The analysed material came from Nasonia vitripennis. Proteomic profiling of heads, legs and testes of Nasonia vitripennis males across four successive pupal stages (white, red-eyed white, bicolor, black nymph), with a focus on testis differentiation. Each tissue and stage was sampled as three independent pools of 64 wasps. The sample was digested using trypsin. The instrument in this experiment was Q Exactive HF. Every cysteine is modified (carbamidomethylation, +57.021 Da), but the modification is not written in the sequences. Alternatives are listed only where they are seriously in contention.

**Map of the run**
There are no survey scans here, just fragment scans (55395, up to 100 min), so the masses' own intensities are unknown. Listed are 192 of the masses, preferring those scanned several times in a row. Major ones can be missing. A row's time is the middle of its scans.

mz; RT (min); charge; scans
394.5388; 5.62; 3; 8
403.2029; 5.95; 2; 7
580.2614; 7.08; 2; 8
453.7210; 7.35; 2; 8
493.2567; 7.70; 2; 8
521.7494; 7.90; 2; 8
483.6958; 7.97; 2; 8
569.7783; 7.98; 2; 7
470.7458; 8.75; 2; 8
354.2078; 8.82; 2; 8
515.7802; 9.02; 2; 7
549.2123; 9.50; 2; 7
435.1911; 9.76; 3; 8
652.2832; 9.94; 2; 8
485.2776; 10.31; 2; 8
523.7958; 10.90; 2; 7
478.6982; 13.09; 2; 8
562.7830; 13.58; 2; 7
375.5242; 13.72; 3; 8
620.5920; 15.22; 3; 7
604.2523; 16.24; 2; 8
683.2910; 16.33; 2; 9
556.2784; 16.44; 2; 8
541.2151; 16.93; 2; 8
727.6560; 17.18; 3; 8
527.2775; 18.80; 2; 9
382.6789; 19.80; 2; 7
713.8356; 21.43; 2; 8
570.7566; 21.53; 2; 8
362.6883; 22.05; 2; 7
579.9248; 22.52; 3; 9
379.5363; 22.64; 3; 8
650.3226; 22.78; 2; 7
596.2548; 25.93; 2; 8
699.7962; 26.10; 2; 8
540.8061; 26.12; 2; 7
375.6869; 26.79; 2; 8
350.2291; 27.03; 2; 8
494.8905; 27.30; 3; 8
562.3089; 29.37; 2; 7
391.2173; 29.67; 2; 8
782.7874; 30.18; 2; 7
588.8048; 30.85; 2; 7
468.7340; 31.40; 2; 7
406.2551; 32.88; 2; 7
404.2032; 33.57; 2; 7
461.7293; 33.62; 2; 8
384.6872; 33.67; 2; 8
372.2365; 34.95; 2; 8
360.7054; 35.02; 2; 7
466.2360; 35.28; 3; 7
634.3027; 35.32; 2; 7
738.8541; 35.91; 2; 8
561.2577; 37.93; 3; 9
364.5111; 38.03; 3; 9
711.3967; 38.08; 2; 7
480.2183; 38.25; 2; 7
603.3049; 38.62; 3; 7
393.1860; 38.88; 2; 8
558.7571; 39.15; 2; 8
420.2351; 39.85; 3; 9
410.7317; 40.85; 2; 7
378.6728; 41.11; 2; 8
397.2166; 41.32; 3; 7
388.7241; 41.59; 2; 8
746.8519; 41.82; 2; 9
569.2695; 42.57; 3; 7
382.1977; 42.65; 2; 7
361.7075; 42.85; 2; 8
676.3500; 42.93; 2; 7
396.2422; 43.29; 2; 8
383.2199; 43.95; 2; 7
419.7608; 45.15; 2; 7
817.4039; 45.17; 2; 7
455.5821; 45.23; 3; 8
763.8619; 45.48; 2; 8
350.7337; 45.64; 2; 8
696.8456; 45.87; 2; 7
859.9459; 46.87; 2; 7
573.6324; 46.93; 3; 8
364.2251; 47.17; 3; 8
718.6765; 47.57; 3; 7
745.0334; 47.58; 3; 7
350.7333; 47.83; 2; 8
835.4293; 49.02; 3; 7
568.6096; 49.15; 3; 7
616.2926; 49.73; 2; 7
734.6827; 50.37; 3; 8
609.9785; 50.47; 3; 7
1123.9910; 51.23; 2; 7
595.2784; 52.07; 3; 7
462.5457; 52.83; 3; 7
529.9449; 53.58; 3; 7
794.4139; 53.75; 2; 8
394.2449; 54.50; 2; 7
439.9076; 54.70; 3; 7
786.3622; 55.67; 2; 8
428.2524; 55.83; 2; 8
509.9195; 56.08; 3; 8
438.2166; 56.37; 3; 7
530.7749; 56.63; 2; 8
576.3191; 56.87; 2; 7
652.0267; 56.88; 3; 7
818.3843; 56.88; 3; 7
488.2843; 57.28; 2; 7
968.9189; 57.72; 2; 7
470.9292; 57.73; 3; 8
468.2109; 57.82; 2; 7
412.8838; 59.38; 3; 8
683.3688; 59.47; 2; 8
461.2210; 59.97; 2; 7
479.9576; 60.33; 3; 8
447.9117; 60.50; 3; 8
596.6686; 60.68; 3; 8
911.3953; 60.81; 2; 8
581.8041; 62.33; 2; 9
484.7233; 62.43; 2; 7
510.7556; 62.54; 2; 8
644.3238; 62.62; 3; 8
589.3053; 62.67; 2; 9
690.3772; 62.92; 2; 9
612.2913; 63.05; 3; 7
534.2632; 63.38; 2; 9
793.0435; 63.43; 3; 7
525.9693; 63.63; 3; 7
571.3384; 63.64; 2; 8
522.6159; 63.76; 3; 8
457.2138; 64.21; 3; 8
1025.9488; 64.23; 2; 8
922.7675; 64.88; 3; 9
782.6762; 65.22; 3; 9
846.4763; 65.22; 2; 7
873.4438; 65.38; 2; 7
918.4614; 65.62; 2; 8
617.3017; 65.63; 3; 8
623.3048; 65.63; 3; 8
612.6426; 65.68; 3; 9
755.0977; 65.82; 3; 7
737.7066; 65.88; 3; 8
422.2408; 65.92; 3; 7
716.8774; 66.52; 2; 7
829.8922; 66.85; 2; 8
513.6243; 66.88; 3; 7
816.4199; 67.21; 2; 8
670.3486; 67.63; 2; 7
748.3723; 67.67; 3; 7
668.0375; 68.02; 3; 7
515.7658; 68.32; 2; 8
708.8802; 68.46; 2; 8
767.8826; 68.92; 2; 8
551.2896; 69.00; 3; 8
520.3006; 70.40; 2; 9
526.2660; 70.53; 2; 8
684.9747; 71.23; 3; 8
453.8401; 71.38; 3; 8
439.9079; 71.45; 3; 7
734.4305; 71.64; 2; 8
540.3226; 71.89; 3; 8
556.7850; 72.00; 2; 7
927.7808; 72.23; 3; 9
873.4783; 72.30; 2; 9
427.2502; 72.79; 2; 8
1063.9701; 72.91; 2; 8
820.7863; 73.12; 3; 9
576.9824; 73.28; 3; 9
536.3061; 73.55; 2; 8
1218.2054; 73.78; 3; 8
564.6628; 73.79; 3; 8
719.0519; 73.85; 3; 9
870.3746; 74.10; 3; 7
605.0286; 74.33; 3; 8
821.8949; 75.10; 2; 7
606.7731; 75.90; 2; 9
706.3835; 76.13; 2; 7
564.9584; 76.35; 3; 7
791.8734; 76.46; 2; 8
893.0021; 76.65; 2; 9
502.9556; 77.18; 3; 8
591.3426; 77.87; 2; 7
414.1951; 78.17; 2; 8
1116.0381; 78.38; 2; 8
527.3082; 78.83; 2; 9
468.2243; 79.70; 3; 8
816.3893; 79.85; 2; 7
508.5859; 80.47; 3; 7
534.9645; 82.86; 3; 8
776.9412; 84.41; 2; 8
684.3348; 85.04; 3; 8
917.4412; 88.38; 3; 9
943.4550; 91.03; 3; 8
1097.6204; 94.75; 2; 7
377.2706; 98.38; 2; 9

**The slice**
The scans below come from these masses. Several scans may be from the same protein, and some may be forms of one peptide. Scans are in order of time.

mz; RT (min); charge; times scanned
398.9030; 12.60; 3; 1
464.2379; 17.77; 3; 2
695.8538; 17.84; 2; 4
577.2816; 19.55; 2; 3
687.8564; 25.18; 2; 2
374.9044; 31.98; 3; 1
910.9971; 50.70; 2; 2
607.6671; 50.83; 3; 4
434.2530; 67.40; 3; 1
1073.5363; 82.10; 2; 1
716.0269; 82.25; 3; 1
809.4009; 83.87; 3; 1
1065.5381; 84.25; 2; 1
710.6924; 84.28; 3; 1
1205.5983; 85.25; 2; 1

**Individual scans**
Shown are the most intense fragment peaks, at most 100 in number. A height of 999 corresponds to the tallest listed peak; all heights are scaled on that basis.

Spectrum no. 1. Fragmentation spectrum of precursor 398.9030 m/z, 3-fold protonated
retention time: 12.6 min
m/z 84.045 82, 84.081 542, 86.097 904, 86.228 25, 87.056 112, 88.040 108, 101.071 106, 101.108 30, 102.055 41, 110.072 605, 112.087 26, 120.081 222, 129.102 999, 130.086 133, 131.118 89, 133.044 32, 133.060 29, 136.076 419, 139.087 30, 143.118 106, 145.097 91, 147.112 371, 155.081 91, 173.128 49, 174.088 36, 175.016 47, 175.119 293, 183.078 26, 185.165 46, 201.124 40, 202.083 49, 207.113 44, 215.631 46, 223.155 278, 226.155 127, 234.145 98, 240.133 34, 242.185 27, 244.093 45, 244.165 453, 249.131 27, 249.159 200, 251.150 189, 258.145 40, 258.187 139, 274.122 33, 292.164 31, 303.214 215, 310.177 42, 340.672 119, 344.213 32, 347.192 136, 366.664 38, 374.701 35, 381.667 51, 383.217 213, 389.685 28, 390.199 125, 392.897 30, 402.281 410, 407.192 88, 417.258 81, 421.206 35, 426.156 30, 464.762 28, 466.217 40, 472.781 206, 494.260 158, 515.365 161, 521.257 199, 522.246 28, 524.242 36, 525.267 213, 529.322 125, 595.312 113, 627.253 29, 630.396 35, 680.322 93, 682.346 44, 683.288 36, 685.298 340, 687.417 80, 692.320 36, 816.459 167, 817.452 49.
Potential peptides:
1. HIKEGDIVKR (high)
Assignments: {"imm(L/I)": 86.10, "imm(H)": 110.07, "imm(K-NH3)": 84.08, "y3": 402.28, "y1": 175.12, "a2": 223.16, "y2": 303.21, "y8++": 472.78, "b2": 251.15, "y7": 816.46, "y4": 515.37, "y4++": 258.19, "y9++": 529.32, "b6++": 340.67, "imm(D)": 88.04, "imm(E-H2O)": 84.05, "y6": 687.42, "imm(E)": 102.06, "y5": 630.40, "y6++": 344.21, "imm(K)": 101.11, "prec-H2O+++": 392.90, "imm(R-NH3)": 112.09}

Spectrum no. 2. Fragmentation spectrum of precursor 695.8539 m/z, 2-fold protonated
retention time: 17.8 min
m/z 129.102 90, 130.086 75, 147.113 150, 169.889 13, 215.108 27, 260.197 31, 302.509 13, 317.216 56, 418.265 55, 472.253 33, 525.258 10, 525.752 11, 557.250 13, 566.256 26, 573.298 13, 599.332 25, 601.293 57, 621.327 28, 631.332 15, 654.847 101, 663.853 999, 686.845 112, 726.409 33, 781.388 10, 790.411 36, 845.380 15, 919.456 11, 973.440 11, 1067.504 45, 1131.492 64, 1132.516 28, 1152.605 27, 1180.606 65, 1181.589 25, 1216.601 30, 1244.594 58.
Potential peptides:
1. ESVREPM(ox)QTGIK (high)
Assignments: {"prec-CH4SO++": 663.85, "y1": 147.11, "prec-H2O++": 686.85, "y1-H2O": 129.10, "y1-NH3": 130.09, "b11": 1244.59, "b5": 601.29, "y3": 317.22, "y4": 418.27, "b10-CH4SO": 1067.50, "y7": 790.41, "y7-CH4SO": 726.41, "b4": 472.25, "y2": 260.20, "a11": 1216.60, "b10++": 566.26, "y11-CH4SO++": 599.33, "y11++": 631.33, "b7": 845.38, "a5": 573.30, "b10-H2O++": 557.25, "b8": 973.44, "y8": 919.46, "b7-CH4SO": 781.39}

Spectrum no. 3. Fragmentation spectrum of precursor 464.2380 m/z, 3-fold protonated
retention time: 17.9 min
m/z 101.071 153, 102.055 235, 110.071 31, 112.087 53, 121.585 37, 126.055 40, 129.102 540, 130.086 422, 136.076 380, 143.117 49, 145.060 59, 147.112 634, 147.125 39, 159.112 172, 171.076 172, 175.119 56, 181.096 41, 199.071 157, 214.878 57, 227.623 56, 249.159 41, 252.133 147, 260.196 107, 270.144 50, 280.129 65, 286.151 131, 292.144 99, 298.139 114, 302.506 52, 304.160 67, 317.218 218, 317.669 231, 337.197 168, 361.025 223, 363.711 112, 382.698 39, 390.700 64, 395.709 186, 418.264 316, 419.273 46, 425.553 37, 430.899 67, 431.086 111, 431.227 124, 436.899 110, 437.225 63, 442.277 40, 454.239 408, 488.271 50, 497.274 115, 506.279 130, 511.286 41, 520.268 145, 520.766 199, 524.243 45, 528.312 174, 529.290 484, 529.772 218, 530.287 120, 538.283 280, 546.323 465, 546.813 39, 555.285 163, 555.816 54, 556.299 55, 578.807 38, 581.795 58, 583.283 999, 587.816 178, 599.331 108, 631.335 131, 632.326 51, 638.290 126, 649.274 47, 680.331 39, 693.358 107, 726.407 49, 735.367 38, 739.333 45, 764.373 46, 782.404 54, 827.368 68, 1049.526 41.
The same neutral mass as scan 2, at another charge and at about the same time. Recurring here: that scan's y1, y2, y3, y4 and y11++.
Potential peptides:
1. ESVREPM(ox)QTGIK (high)
Assignments: {"b5-H2O": 583.28, "y1": 147.11, "y1-H2O": 129.10, "y5": 546.32, "y1-NH3": 130.09, "b4-H2O": 454.24, "y4": 418.26, "y9++": 538.28, "a1": 102.06, "y9-NH3++": 529.77, "y3": 317.22, "y7++": 395.71, "y10++": 587.82, "y5-H2O": 528.31, "y3++": 159.11, "b2-H2O": 199.07, "imm(Q)": 101.07, "RE internal": 286.15, "y11++": 631.34, "y9-CH4SO++": 506.28, "b3-H2O": 298.14, "y7-CH4SO++": 363.71, "y11-CH4SO++": 599.33, "y2": 260.20, "y6": 693.36, "b5-H2O++": 292.14, "b7-H2O": 827.37, "b4-H2O++": 227.62, "y10-CH4SO++": 555.82, "imm(R-NH3)": 112.09, "b6-H2O": 680.33, "y10-H2O++": 578.81}

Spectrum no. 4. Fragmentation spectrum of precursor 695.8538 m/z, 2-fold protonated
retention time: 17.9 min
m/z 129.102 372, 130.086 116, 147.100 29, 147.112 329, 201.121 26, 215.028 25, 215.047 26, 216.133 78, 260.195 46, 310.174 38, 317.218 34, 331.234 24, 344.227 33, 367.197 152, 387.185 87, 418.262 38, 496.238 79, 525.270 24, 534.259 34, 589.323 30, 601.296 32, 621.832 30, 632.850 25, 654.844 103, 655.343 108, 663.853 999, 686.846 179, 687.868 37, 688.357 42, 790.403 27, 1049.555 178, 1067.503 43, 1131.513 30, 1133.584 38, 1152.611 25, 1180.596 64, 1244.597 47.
The same precursor as scan 2 and at about the same time. Shared peaks include scan 2's b5, b11, y1, y2, y3, y4 and y7.
Potential peptides:
1. ESVREPM(ox)QTGIK (fairly high)
Assignments: {"prec-CH4SO++": 663.85, "y1-H2O": 129.10, "y1": 147.11, "prec-H2O++": 686.85, "y1-NH3": 130.09, "b11-CH4SO": 1180.60, "b11": 1244.60, "y2": 260.20, "b10-CH4SO": 1067.50, "y4": 418.26, "y3": 317.22, "b5": 601.30, "b10": 1131.51, "y7": 790.40}

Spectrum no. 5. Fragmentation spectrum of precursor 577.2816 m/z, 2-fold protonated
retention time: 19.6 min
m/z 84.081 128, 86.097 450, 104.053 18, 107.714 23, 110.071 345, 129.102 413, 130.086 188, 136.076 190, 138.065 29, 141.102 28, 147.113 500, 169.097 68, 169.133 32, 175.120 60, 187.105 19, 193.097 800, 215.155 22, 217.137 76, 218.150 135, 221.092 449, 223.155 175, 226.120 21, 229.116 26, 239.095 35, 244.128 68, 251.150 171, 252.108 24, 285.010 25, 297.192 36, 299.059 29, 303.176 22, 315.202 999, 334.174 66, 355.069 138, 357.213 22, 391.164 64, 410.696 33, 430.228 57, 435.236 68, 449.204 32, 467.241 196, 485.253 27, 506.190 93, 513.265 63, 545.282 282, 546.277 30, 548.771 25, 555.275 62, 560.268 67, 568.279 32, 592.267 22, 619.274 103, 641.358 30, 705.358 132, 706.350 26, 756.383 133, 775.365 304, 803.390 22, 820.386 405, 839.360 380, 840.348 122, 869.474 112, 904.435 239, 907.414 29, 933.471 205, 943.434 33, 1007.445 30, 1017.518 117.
Potential peptides:
1. GYLDKM(ox)DPAK (high)
Assignments: {"y3": 315.20, "a2": 193.10, "y1": 147.11, "imm(L/I)": 86.10, "b2": 221.09, "y1-H2O": 129.10, "y7": 820.39, "b7": 839.36, "b7-CH4SO": 775.37, "prec-CH4SO++": 545.28, "y8": 933.47, "y8++": 467.24, "imm(Y)": 136.08, "y1-NH3": 130.09, "y2": 218.15, "y7-CH4SO": 756.38, "y6": 705.36, "imm(K-NH3)": 84.08, "y8-CH4SO": 869.47, "DKM(ox)D internal": 506.19, "DK internal": 244.13, "PA internal": 169.10, "y8-CH4SO++": 435.24, "b5-NH3": 560.27, "b3": 334.17, "DKM(ox) internal": 391.16, "y5-CH4SO": 513.27, "y4": 430.23, "y3-H2O": 297.19, "y7++": 410.70, "b4": 449.20, "prec-H2O++": 568.28, "y6-CH4SO": 641.36, "b9": 1007.45, "PA-CO internal": 141.10, "LD internal": 229.12, "y9++": 548.77, "LDK internal": 357.21, "imm(M)": 104.05}

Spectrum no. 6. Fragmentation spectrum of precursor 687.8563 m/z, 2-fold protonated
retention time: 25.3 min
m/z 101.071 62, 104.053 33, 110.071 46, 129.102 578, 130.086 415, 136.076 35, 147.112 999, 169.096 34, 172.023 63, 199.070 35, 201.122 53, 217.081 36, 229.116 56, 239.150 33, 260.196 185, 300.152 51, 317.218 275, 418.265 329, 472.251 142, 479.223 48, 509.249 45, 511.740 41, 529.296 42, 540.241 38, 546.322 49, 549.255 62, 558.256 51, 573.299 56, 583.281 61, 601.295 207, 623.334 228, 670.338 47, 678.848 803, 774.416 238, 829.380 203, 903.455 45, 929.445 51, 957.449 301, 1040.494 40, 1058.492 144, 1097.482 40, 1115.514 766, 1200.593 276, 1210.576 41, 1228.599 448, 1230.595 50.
Against scan 3, the neutral mass is about 15.99 Da lighter. Shared peaks include scan 3's y1, y2, y3, y4 and y5. Shifted by that mass, divided by the ion's charge: scan 3's y11++ to 623.33.
Potential peptides:
1. ESVREPMQTGIK (high)
Assignments: {"y1": 147.11, "prec-H2O++": 678.85, "b10": 1115.51, "y1-H2O": 129.10, "b11": 1228.60, "y1-NH3": 130.09, "y4": 418.27, "b8": 957.45, "y3": 317.22, "y7": 774.42, "y11++": 623.33, "b5": 601.30, "b7": 829.38, "y2": 260.20, "b9": 1058.49, "b4": 472.25, "imm(Q)": 101.07, "b10-H2O++": 549.26, "b5-H2O": 583.28, "a5": 573.30, "b10++": 558.26, "a8": 929.45, "y5": 546.32, "b8++": 479.22, "y8": 903.46, "y5-NH3": 529.30, "b11-H2O": 1210.58, "b2": 217.08, "b2-H2O": 199.07, "imm(M)": 104.05}

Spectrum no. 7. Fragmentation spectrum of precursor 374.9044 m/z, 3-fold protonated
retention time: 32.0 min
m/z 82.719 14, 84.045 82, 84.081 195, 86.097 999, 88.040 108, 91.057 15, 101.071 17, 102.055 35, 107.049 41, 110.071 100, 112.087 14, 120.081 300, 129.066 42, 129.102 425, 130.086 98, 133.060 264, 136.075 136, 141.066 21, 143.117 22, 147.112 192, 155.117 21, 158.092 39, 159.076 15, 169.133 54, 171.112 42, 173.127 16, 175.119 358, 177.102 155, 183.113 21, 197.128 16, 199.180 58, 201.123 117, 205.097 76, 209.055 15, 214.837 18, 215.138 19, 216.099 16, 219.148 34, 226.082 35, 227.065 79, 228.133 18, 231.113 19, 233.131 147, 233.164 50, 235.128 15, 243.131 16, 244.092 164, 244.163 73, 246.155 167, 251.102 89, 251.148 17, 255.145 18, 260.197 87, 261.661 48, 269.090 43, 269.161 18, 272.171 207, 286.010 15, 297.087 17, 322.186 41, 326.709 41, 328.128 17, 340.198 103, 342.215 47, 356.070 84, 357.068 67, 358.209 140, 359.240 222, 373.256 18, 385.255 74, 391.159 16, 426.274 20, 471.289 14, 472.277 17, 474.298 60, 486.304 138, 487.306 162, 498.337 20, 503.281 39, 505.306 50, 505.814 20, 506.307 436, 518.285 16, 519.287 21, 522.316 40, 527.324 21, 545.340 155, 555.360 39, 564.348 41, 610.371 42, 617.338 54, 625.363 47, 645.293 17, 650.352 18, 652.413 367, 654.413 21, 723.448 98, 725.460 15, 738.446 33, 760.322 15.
Potential peptides:
1. IGTKAPGIIPR (high)
Assignments: {"imm(L/I)": 86.10, "y6": 652.41, "y1": 175.12, "y2": 272.17, "imm(K-NH3)": 84.08, "GTKA internal": 358.21, "y7": 723.45, "y3": 385.26, "a3": 244.16, "y10++": 505.31, "b7": 625.36, "b2": 171.11, "y6++": 326.71, "y5": 555.36, "y1-NH3": 158.09, "b8": 738.45, "a2": 143.12, "y4": 498.34, "b9++": 426.27, "y2-NH3": 255.15, "b5": 471.29, "imm(R-NH3)": 112.09}

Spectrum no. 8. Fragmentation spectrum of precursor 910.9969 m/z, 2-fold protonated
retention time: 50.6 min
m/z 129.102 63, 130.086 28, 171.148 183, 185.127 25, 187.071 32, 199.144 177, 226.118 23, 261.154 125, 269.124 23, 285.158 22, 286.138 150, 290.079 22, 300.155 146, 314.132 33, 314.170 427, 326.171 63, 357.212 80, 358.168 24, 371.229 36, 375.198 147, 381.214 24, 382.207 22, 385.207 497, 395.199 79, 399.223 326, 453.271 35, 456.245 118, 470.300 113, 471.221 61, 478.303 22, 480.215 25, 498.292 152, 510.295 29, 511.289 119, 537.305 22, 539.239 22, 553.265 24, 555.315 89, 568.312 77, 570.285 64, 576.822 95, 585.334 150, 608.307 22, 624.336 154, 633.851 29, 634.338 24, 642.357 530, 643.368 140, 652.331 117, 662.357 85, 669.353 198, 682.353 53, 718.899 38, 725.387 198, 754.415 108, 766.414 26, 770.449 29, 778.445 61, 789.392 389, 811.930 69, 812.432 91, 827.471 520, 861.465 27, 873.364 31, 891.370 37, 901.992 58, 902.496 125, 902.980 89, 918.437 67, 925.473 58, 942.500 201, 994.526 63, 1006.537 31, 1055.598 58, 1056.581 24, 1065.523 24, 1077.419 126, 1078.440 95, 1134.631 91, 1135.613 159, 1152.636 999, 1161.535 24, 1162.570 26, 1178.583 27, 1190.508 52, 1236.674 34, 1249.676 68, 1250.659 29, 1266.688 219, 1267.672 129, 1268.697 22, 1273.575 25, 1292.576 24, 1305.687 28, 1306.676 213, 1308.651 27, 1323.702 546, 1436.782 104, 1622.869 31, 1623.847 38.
Potential peptides:
1. VVDALGNPIDGKGPLNNK (high)
Assignments: {"y11": 1152.64, "y13": 1323.70, "y6": 642.36, "y8": 827.47, "b4": 385.21, "b3": 314.17, "VDAL internal": 399.22, "y12": 1266.69, "y13-NH3": 1306.68, "y9": 942.50, "b7": 669.35, "a2": 171.15, "b2": 199.14, "y11-NH3": 1135.61, "b5": 498.29, "y5": 585.33, "VDA internal": 286.14, "y3": 375.20, "DAL internal": 300.16, "prec-NH3++": 902.50, "y2": 261.15, "PIDGK internal": 511.29, "b7-NH3": 652.33, "a5": 470.30, "y15++": 754.42, "y14": 1436.78, "y11++": 576.82, "y11-H2O": 1134.63, "y16++ 13C": 812.43, "b6": 555.32, "y13++": 662.36, "a4": 357.21, "y5-NH3": 568.31, "y16++": 811.93, "y12-NH3": 1249.68, "y1-H2O": 129.10, "b10": 994.53, "PID internal": 326.17, "prec-H2O++": 901.99, "y10": 1055.60, "y9-NH3": 925.47, "y14++": 718.90, "b13": 1236.67, "DA internal": 187.07, "y16": 1622.87, "y12++": 633.85, "y7": 770.45, "y13-H2O": 1305.69, "y1-NH3": 130.09, "y17++": 861.47, "b8": 766.41, "AL internal": 185.13, "y3-NH3": 358.17, "GNP internal": 269.12, "b6-H2O": 537.31, "LGNP internal": 382.21, "LGN internal": 285.16}
Probably co-isolated: AYHEGM(ox)SVGEITSECFEPGNQM(ox)VK, 3+, precursor 911.39. Ions: y7 789.39, b8 891.37, y8 918.44, b11 1190.51

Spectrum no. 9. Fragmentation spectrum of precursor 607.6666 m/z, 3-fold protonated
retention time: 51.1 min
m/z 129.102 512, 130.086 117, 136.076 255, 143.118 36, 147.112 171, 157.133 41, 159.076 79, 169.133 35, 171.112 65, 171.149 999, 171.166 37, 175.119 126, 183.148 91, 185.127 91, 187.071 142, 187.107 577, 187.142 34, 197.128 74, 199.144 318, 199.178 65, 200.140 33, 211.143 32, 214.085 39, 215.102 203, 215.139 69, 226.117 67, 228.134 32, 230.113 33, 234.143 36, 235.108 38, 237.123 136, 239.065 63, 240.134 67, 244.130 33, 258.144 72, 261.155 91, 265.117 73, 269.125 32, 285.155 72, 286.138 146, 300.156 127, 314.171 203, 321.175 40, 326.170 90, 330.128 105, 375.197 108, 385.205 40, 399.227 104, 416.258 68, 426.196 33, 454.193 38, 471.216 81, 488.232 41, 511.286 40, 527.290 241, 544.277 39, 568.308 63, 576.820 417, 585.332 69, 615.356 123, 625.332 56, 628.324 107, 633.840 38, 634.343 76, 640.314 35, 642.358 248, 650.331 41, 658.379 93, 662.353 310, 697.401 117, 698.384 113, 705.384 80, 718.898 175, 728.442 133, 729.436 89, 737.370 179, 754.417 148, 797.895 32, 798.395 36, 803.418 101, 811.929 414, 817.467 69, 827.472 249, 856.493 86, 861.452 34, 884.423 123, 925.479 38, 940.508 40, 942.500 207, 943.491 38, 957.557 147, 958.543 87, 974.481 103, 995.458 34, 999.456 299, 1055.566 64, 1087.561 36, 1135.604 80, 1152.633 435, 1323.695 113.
The same neutral mass as scan 8, at another charge. The peaks in common include that scan's y11++, y12++, y13, y13++, y14++, y15++, y16++ and y17++.
Potential peptides:
1. VVDALGNPIDGKGPLNNK (high)
Assignments: {"a2": 171.15, "VD-CO internal": 187.11, "y1-H2O": 129.10, "y11": 1152.63, "y11++": 576.82, "y16++": 811.93, "b2": 199.14, "y13++": 662.35, "y8": 827.47, "y6": 642.36, "y9": 942.50, "b3": 314.17, "VD internal": 215.10, "y14++": 718.90, "y1": 147.11, "y15++": 754.42, "VDA internal": 286.14, "DA internal": 187.07, "DAL internal": 300.16, "y1-NH3": 130.09, "y13": 1323.70, "y3": 375.20, "y16-NH3++": 803.42, "y2": 261.16, "PI-CO internal": 183.15, "AL internal": 185.13, "PID internal": 326.17, "y11-NH3": 1135.60, "DA-CO internal": 159.08, "LGN internal": 285.16, "y5": 585.33, "LG internal": 171.11, "y10": 1055.57, "y5-NH3": 568.31, "y6-NH3": 625.33, "AL-CO internal": 157.13, "PIDGK internal": 511.29, "b4": 385.21, "y12++": 633.84, "y9-NH3": 925.48, "LG-CO internal": 143.12, "y17++": 861.45, "y2-NH3": 244.13, "LN-CO internal": 200.14, "PI internal": 211.14, "LN internal": 228.13, "GNP internal": 269.13}

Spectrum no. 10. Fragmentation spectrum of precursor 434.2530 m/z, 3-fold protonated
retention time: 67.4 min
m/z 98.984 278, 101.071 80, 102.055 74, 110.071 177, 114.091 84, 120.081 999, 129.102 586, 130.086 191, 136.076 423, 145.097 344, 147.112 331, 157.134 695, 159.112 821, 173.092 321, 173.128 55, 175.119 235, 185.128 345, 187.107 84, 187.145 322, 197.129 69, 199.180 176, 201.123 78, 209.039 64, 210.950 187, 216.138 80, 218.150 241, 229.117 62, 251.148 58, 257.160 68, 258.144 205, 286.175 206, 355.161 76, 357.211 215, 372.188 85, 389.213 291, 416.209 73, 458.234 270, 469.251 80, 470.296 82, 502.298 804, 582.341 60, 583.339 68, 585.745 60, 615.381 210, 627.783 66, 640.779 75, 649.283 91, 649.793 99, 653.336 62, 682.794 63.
Potential peptides:
1. TALAIDTIINQK (high)
Assignments: {"y4": 502.30, "y1-H2O": 129.10, "a2": 145.10, "y1": 147.11, "b2": 173.09, "y3": 389.21, "b4": 357.21, "y5": 615.38, "b3": 286.18, "y2-NH3": 258.14, "y1-NH3": 130.09, "y3-NH3": 372.19, "b5": 470.30, "imm(Q)": 101.07, "y2-H2O": 257.16}

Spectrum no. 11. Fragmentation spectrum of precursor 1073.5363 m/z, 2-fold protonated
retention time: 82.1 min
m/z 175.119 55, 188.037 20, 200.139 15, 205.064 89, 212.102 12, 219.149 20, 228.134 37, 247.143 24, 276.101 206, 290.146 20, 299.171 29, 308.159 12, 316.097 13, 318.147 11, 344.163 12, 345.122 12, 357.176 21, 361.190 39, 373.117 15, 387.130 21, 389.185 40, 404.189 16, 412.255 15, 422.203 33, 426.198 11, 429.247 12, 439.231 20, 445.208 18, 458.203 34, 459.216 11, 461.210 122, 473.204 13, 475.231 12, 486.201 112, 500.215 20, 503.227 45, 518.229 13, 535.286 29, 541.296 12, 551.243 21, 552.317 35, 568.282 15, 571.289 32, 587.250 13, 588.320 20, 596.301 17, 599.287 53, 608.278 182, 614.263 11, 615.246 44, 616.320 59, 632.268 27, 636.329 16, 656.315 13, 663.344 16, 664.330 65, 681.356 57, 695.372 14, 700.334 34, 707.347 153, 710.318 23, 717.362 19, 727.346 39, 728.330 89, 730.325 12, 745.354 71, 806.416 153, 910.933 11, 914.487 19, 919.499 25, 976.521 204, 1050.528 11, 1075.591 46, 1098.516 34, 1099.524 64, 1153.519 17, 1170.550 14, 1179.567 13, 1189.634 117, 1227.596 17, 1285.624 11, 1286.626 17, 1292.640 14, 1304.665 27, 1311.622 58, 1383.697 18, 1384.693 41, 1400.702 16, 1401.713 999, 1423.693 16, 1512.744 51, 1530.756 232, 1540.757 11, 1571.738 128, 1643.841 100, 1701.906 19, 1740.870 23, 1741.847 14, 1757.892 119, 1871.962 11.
Potential peptides:
1. GM(ox)ALNLEPDNVGIVVFGNDR (high)
Assignments: {"y13": 1401.71, "y14": 1530.76, "b3": 276.10, "y9": 976.52, "y5": 608.28, "y7": 806.42, "y6": 707.35, "y4": 461.21, "y16": 1757.89, "y11": 1189.63, "b5-NH3": 486.20, "y15": 1643.84, "b2": 205.06, "b7-NH3": 728.33, "b7": 745.35, "b7-CH4SO": 681.36, "y1": 175.12, "b6-NH3": 599.29, "y14-H2O": 1512.74, "y10": 1075.59, "b5": 503.23, "y13-NH3": 1384.69, "b4": 389.19, "a4": 361.19, "b7-H2O": 727.35, "LN internal": 228.13, "b6-CH4SO": 552.32, "ALN internal": 299.17, "y12": 1304.67, "y8": 919.50, "VF internal": 247.14, "y16-NH3": 1740.87, "NLE internal": 357.18, "y2": 290.15, "b5-CH4SO": 439.23, "VF-CO internal": 219.15, "a7": 717.36, "y13-H2O": 1383.70, "b11-NH3": 1153.52, "PDNVGI internal": 596.30, "y3": 404.19, "ALNL internal": 412.26, "LN-CO internal": 200.14, "b11": 1170.55, "a5": 475.23, "b3-CH4SO": 212.10, "PDNV internal": 426.20}

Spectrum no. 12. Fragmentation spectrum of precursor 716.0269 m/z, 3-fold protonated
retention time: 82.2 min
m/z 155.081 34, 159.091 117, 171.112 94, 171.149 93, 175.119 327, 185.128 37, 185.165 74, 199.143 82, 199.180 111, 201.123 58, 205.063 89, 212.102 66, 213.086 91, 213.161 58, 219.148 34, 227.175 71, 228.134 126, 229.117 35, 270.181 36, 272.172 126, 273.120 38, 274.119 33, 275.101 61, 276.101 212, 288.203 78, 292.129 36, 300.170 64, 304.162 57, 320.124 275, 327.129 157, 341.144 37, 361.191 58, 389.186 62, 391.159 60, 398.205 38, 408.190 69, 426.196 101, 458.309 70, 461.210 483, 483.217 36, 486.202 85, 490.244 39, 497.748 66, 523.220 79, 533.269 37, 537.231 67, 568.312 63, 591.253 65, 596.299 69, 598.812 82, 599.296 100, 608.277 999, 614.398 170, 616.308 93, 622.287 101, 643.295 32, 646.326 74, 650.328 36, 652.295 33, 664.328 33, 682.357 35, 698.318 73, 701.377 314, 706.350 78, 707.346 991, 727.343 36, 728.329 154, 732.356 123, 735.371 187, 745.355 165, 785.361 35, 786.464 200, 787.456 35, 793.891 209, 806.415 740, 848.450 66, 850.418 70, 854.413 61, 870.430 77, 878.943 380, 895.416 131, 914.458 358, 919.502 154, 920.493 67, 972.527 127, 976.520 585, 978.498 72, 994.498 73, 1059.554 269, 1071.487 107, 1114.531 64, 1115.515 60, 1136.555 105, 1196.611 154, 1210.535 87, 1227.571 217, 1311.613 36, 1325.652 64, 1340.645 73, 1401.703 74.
The same neutral mass as scan 11, in a different charge state and at about the same time. Recurring here: that scan's y1, y4, y5, y6, y7, y8, y9 and y13.
Potential peptides:
1. GM(ox)ALNLEPDNVGIVVFGNDR (high)
Assignments: {"y5": 608.28, "y6": 707.35, "y7": 806.42, "y9": 976.52, "y4": 461.21, "y1": 175.12, "b12": 1227.57, "b3": 276.10, "b7": 745.36, "PDN internal": 327.13, "b7-NH3": 728.33, "y8": 919.50, "LN internal": 228.13, "b10": 1071.49, "PDNV internal": 426.20, "GI internal": 171.11, "VV-CO internal": 171.15, "b6": 616.31, "PD internal": 213.09, "b2": 205.06, "b12-NH3": 1210.54, "b5-NH3": 486.20, "VV internal": 199.14, "y16-H2O++": 870.43, "IV-CO internal": 185.17, "y13": 1401.70, "b13": 1340.65, "b3-CH4SO": 212.10, "y5-NH3": 591.25, "b4": 389.19, "IV internal": 213.16, "a4": 361.19, "y2-NH3": 273.12, "AL internal": 185.13, "PDNVG internal": 483.22, "VGI internal": 270.18, "b7-H2O": 727.34}

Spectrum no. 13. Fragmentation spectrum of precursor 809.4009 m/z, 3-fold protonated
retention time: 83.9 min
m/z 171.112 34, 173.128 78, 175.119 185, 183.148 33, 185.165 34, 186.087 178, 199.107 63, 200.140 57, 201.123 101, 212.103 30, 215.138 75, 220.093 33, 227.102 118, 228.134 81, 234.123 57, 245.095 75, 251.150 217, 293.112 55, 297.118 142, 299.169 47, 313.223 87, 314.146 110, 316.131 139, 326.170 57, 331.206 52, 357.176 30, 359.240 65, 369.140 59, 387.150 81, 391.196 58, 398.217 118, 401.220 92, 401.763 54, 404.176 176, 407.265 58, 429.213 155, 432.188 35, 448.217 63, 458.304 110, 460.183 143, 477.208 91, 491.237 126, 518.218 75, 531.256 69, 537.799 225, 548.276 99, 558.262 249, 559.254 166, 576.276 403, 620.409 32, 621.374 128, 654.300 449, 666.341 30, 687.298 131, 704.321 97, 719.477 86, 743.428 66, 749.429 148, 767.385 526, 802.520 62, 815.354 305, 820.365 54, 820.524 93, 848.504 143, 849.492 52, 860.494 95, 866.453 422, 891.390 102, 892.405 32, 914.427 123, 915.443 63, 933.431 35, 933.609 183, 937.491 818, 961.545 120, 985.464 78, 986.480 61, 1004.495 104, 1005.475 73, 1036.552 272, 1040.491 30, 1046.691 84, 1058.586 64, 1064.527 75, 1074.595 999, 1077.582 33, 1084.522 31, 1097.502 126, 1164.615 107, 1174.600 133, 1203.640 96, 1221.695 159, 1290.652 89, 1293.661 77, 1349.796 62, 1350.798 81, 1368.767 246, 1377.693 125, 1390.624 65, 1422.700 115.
Potential peptides:
1. QGQYVPM(ox)AIEEQVAVIYCGVR (high)
Assignments: {"y8": 937.49, "y6": 767.39, "y5": 654.30, "y7": 866.45, "b5": 576.28, "y9": 1036.55, "b5-H2O": 558.26, "y1": 175.12, "b2": 186.09, "b5-NH3": 559.25, "PM(ox)AI internal": 429.21, "b4-NH3": 460.18, "b3-NH3": 297.12, "PM(ox)A internal": 316.13, "PM(ox)AIEE internal": 687.30, "y4": 491.24, "y12": 1422.70, "b3": 314.15, "y10": 1164.62, "b4": 477.21, "EEQ internal": 387.15, "y11": 1293.66, "b12": 1390.62, "GQYV internal": 448.22, "b9-H2O": 986.48, "EEQ-H2O internal": 369.14, "QYV internal": 391.20, "b7": 820.37, "y3": 331.21, "QVA internal": 299.17, "EQV internal": 357.18}
Probably co-isolated: KLAPPLVTLLSSEPEVQYVALR, 3+, precursor 808.47. Ions: b3 313.22, y3 359.24, y4 458.30, b6 620.41, y5 621.37, b7 719.48, y6 749.43, b8 820.52, b9 933.61, b10 1046.69, y9 1074.60, y10 1203.64, b13 1349.80, y12 1377.69

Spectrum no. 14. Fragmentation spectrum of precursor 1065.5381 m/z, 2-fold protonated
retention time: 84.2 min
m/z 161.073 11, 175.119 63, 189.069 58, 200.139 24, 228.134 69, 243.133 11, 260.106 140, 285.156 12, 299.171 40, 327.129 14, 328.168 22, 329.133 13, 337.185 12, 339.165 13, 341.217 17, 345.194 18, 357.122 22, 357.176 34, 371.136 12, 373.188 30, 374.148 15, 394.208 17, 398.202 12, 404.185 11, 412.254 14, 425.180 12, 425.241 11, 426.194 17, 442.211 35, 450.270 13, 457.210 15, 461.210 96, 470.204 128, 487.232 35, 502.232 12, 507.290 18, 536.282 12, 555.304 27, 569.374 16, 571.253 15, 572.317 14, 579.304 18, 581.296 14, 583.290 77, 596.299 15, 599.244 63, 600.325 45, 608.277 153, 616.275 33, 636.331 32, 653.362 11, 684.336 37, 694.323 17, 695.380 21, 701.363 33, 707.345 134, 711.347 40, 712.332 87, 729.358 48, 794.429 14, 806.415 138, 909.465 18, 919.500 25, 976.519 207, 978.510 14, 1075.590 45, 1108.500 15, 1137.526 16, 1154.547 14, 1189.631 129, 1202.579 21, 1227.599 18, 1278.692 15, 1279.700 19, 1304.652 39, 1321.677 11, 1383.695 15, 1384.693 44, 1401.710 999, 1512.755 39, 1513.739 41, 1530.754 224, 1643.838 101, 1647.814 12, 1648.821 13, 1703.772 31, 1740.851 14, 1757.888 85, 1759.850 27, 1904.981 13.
Relative to scan 11, the neutral mass is about 16.00 Da lighter. The peaks in common include scan 11's y9, y10, y11, y12, y13, y14, y15 and y16. Moved by the same mass: that scan's b2 to 189.07, b3 to 260.11, b4 to 373.19, b5 to 487.23, b7 to 729.36.
Potential peptides:
1. GMALNLEPDNVGIVVFGNDR (high)
Assignments: {"y13": 1401.71, "y14": 1530.75, "y9": 976.52, "y5": 608.28, "b3": 260.11, "y7": 806.42, "y6": 707.35, "y11": 1189.63, "b5-NH3": 470.20, "y15": 1643.84, "y4": 461.21, "b7-NH3": 712.33, "y16": 1757.89, "b6-NH3": 583.29, "LN internal": 228.13, "y1": 175.12, "b2": 189.07, "b7": 729.36, "y10": 1075.59, "y13-NH3": 1384.69, "ALN internal": 299.17, "b7-H2O": 711.35, "y12": 1304.65, "b5": 487.23, "NLE internal": 357.18, "y13++": 701.36, "b4": 373.19, "y8": 919.50, "LN-CO internal": 200.14, "a4": 345.19, "PDNV internal": 426.19, "LNL internal": 341.22, "b11-NH3": 1137.53, "y13-H2O": 1383.70, "PDNVGI internal": 596.30, "PDN internal": 327.13, "b11": 1154.55, "ALNL internal": 412.25, "y16-NH3": 1740.85, "NLE-H2O internal": 339.17, "LE internal": 243.13, "a2": 161.07, "y3": 404.19}

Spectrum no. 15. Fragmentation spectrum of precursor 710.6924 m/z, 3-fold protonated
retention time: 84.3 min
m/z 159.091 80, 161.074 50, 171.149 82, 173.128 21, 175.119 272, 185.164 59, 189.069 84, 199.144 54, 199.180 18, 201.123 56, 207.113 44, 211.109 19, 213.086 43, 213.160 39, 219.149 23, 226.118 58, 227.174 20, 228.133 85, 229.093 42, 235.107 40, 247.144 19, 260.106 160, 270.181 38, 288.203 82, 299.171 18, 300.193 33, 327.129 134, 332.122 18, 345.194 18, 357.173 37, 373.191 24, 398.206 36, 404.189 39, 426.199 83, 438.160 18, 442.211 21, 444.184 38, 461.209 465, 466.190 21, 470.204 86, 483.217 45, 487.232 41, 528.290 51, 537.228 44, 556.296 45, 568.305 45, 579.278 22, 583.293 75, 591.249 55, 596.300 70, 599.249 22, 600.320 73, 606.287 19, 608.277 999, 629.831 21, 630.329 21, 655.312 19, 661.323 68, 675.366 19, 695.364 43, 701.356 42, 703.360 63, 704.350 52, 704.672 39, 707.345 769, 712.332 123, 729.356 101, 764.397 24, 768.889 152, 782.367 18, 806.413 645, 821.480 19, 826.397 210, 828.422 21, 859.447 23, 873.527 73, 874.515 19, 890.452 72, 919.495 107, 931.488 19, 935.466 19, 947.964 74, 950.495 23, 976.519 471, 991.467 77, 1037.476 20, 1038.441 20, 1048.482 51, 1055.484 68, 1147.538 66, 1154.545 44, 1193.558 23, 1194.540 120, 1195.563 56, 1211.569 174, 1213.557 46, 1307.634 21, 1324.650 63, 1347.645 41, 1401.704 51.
Same neutral mass as scan 14, in a different charge state and at about the same time. The peaks in common include scan 14's y4, y5, y6, y7, y8, y9, y13 and y13++.
Potential peptides:
1. GMALNLEPDNVGIVVFGNDR (high)
Assignments: {"y5": 608.28, "y6": 707.35, "y7": 806.41, "y9": 976.52, "y4": 461.21, "y1": 175.12, "b8": 826.40, "b12": 1211.57, "b3": 260.11, "PDN internal": 327.13, "b7-NH3": 712.33, "b12-NH3": 1194.54, "y8": 919.50, "b7": 729.36, "b5-NH3": 470.20, "LN internal": 228.13, "b2": 189.07, "PDNV internal": 426.20, "VV-CO internal": 171.15, "b6-NH3": 583.29, "b6": 600.32, "PDNVGI internal": 596.30, "b10": 1055.48, "b13": 1324.65, "IV-CO internal": 185.16, "y5-NH3": 591.25, "VV internal": 199.14, "y13": 1401.70, "a2": 161.07, "PDNVG internal": 483.22, "b11": 1154.55, "PD internal": 213.09, "y13++": 701.36, "b5": 487.23, "y3": 404.19, "IV internal": 213.16, "y4-NH3": 444.18, "VGI internal": 270.18, "NLE internal": 357.17, "b4": 373.19, "b12-H2O": 1193.56, "VF-CO internal": 219.15, "b13-NH3": 1307.63, "b10-H2O": 1037.48, "b10-NH3": 1038.44, "VF internal": 247.14, "ALN internal": 299.17, "a4": 345.19}

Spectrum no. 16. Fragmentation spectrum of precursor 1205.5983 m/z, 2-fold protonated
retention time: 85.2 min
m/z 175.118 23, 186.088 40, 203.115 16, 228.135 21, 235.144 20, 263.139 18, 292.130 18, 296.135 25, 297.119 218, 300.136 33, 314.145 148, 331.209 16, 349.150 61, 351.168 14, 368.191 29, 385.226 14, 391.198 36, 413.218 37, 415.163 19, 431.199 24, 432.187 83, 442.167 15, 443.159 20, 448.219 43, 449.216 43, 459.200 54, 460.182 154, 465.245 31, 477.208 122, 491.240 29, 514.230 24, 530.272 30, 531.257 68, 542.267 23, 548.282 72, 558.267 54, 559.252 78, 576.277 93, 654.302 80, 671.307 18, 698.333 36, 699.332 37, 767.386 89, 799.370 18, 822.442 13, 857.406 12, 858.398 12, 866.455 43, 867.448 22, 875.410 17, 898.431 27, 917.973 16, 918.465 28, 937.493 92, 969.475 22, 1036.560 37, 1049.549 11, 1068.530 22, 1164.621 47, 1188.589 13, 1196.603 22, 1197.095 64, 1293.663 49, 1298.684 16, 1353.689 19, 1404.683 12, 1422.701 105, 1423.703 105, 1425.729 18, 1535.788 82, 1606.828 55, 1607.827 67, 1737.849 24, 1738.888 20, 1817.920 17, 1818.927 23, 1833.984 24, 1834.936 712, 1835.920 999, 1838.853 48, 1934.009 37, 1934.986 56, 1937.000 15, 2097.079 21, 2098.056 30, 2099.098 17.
Against scan 13, this peptide measures about 16.00 Da lighter. Shared peaks include that scan's y5, y6, y7, y8, y9, y10, y11 and y12.
Potential peptides:
1. QGQYVPMAIEEQVAVIYCGVR (high)
Assignments: {"y16": 1834.94, "b3-NH3": 297.12, "b4-NH3": 460.18, "b3": 314.15, "b4": 477.21, "y12 13C": 1423.70, "y12": 1422.70, "b5": 576.28, "y8": 937.49, "y6": 767.39, "y13": 1535.79, "y5": 654.30, "b5-NH3": 559.25, "a5": 548.28, "y14 13C": 1607.83, "prec-NH3++": 1197.10, "GQY internal": 349.15, "y14": 1606.83, "b5-H2O": 558.27, "b4-H2O": 459.20, "y11": 1293.66, "y10": 1164.62, "a4": 449.22, "y7": 866.46, "GQYV internal": 448.22, "b2": 186.09, "y9": 1036.56, "PMAI internal": 413.22, "QYV internal": 391.20, "PMA internal": 300.14, "y4": 491.24, "b3-H2O": 296.14, "y15": 1737.85, "y1": 175.12, "PMAIE internal": 542.27, "prec-H2O++": 1196.60, "QV internal": 228.14, "b16-H2O": 1738.89, "YV-CO internal": 235.14, "PMAIEE internal": 671.31, "YV internal": 263.14, "QY internal": 292.13, "b8": 875.41, "y3": 331.21, "y16++": 917.97, "b8-H2O": 857.41, "y12-H2O": 1404.68}

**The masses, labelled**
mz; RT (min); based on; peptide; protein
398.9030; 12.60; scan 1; HIKEGDIVKR; ATP synthase subunit alpha (A0A7M6UW39)
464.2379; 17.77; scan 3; ESVREPM(ox)QTGIK; ATP synthase subunit alpha (A0A7M6UW39)
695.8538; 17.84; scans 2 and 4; ESVREPM(ox)QTGIK; ATP synthase subunit alpha (A0A7M6UW39)
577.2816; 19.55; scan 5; GYLDKM(ox)DPAK; ATP synthase subunit alpha (A0A7M6UW39)
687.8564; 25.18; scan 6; ESVREPMQTGIK; ATP synthase subunit alpha (A0A7M6UW39)
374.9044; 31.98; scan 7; IGTKAPGIIPR; ATP synthase subunit alpha (A0A7M6UW39)
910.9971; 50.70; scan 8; VVDALGNPIDGKGPLNNK; ATP synthase subunit alpha (A0A7M6UW39)
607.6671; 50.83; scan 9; VVDALGNPIDGKGPLNNK; ATP synthase subunit alpha (A0A7M6UW39)
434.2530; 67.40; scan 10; TALAIDTIINQK; ATP synthase subunit alpha (A0A7M6UW39)
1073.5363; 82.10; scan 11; GM(ox)ALNLEPDNVGIVVFGNDR; ATP synthase subunit alpha (A0A7M6UW39)
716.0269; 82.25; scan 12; GM(ox)ALNLEPDNVGIVVFGNDR; ATP synthase subunit alpha (A0A7M6UW39)
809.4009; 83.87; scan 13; QGQYVPM(ox)AIEEQVAVIYCGVR; ATP synthase subunit alpha (A0A7M6UW39)
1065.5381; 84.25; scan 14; GMALNLEPDNVGIVVFGNDR; ATP synthase subunit alpha (A0A7M6UW39)
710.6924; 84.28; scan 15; GMALNLEPDNVGIVVFGNDR; ATP synthase subunit alpha (A0A7M6UW39)
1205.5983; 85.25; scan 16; QGQYVPMAIEEQVAVIYCGVR; ATP synthase subunit alpha (A0A7M6UW39)

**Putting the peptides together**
- Scans 1, 2, 3, 4, 5, 6, 7, 8, 9, 10, 11, 12, 13, 14, 15 and 16: 8 peptides of ATP synthase subunit alpha (100118763, A0A7M6UW39). These scans cover residues 97-126, 143-160, 165-187, 212-223 and 466-496 of its 546 residues.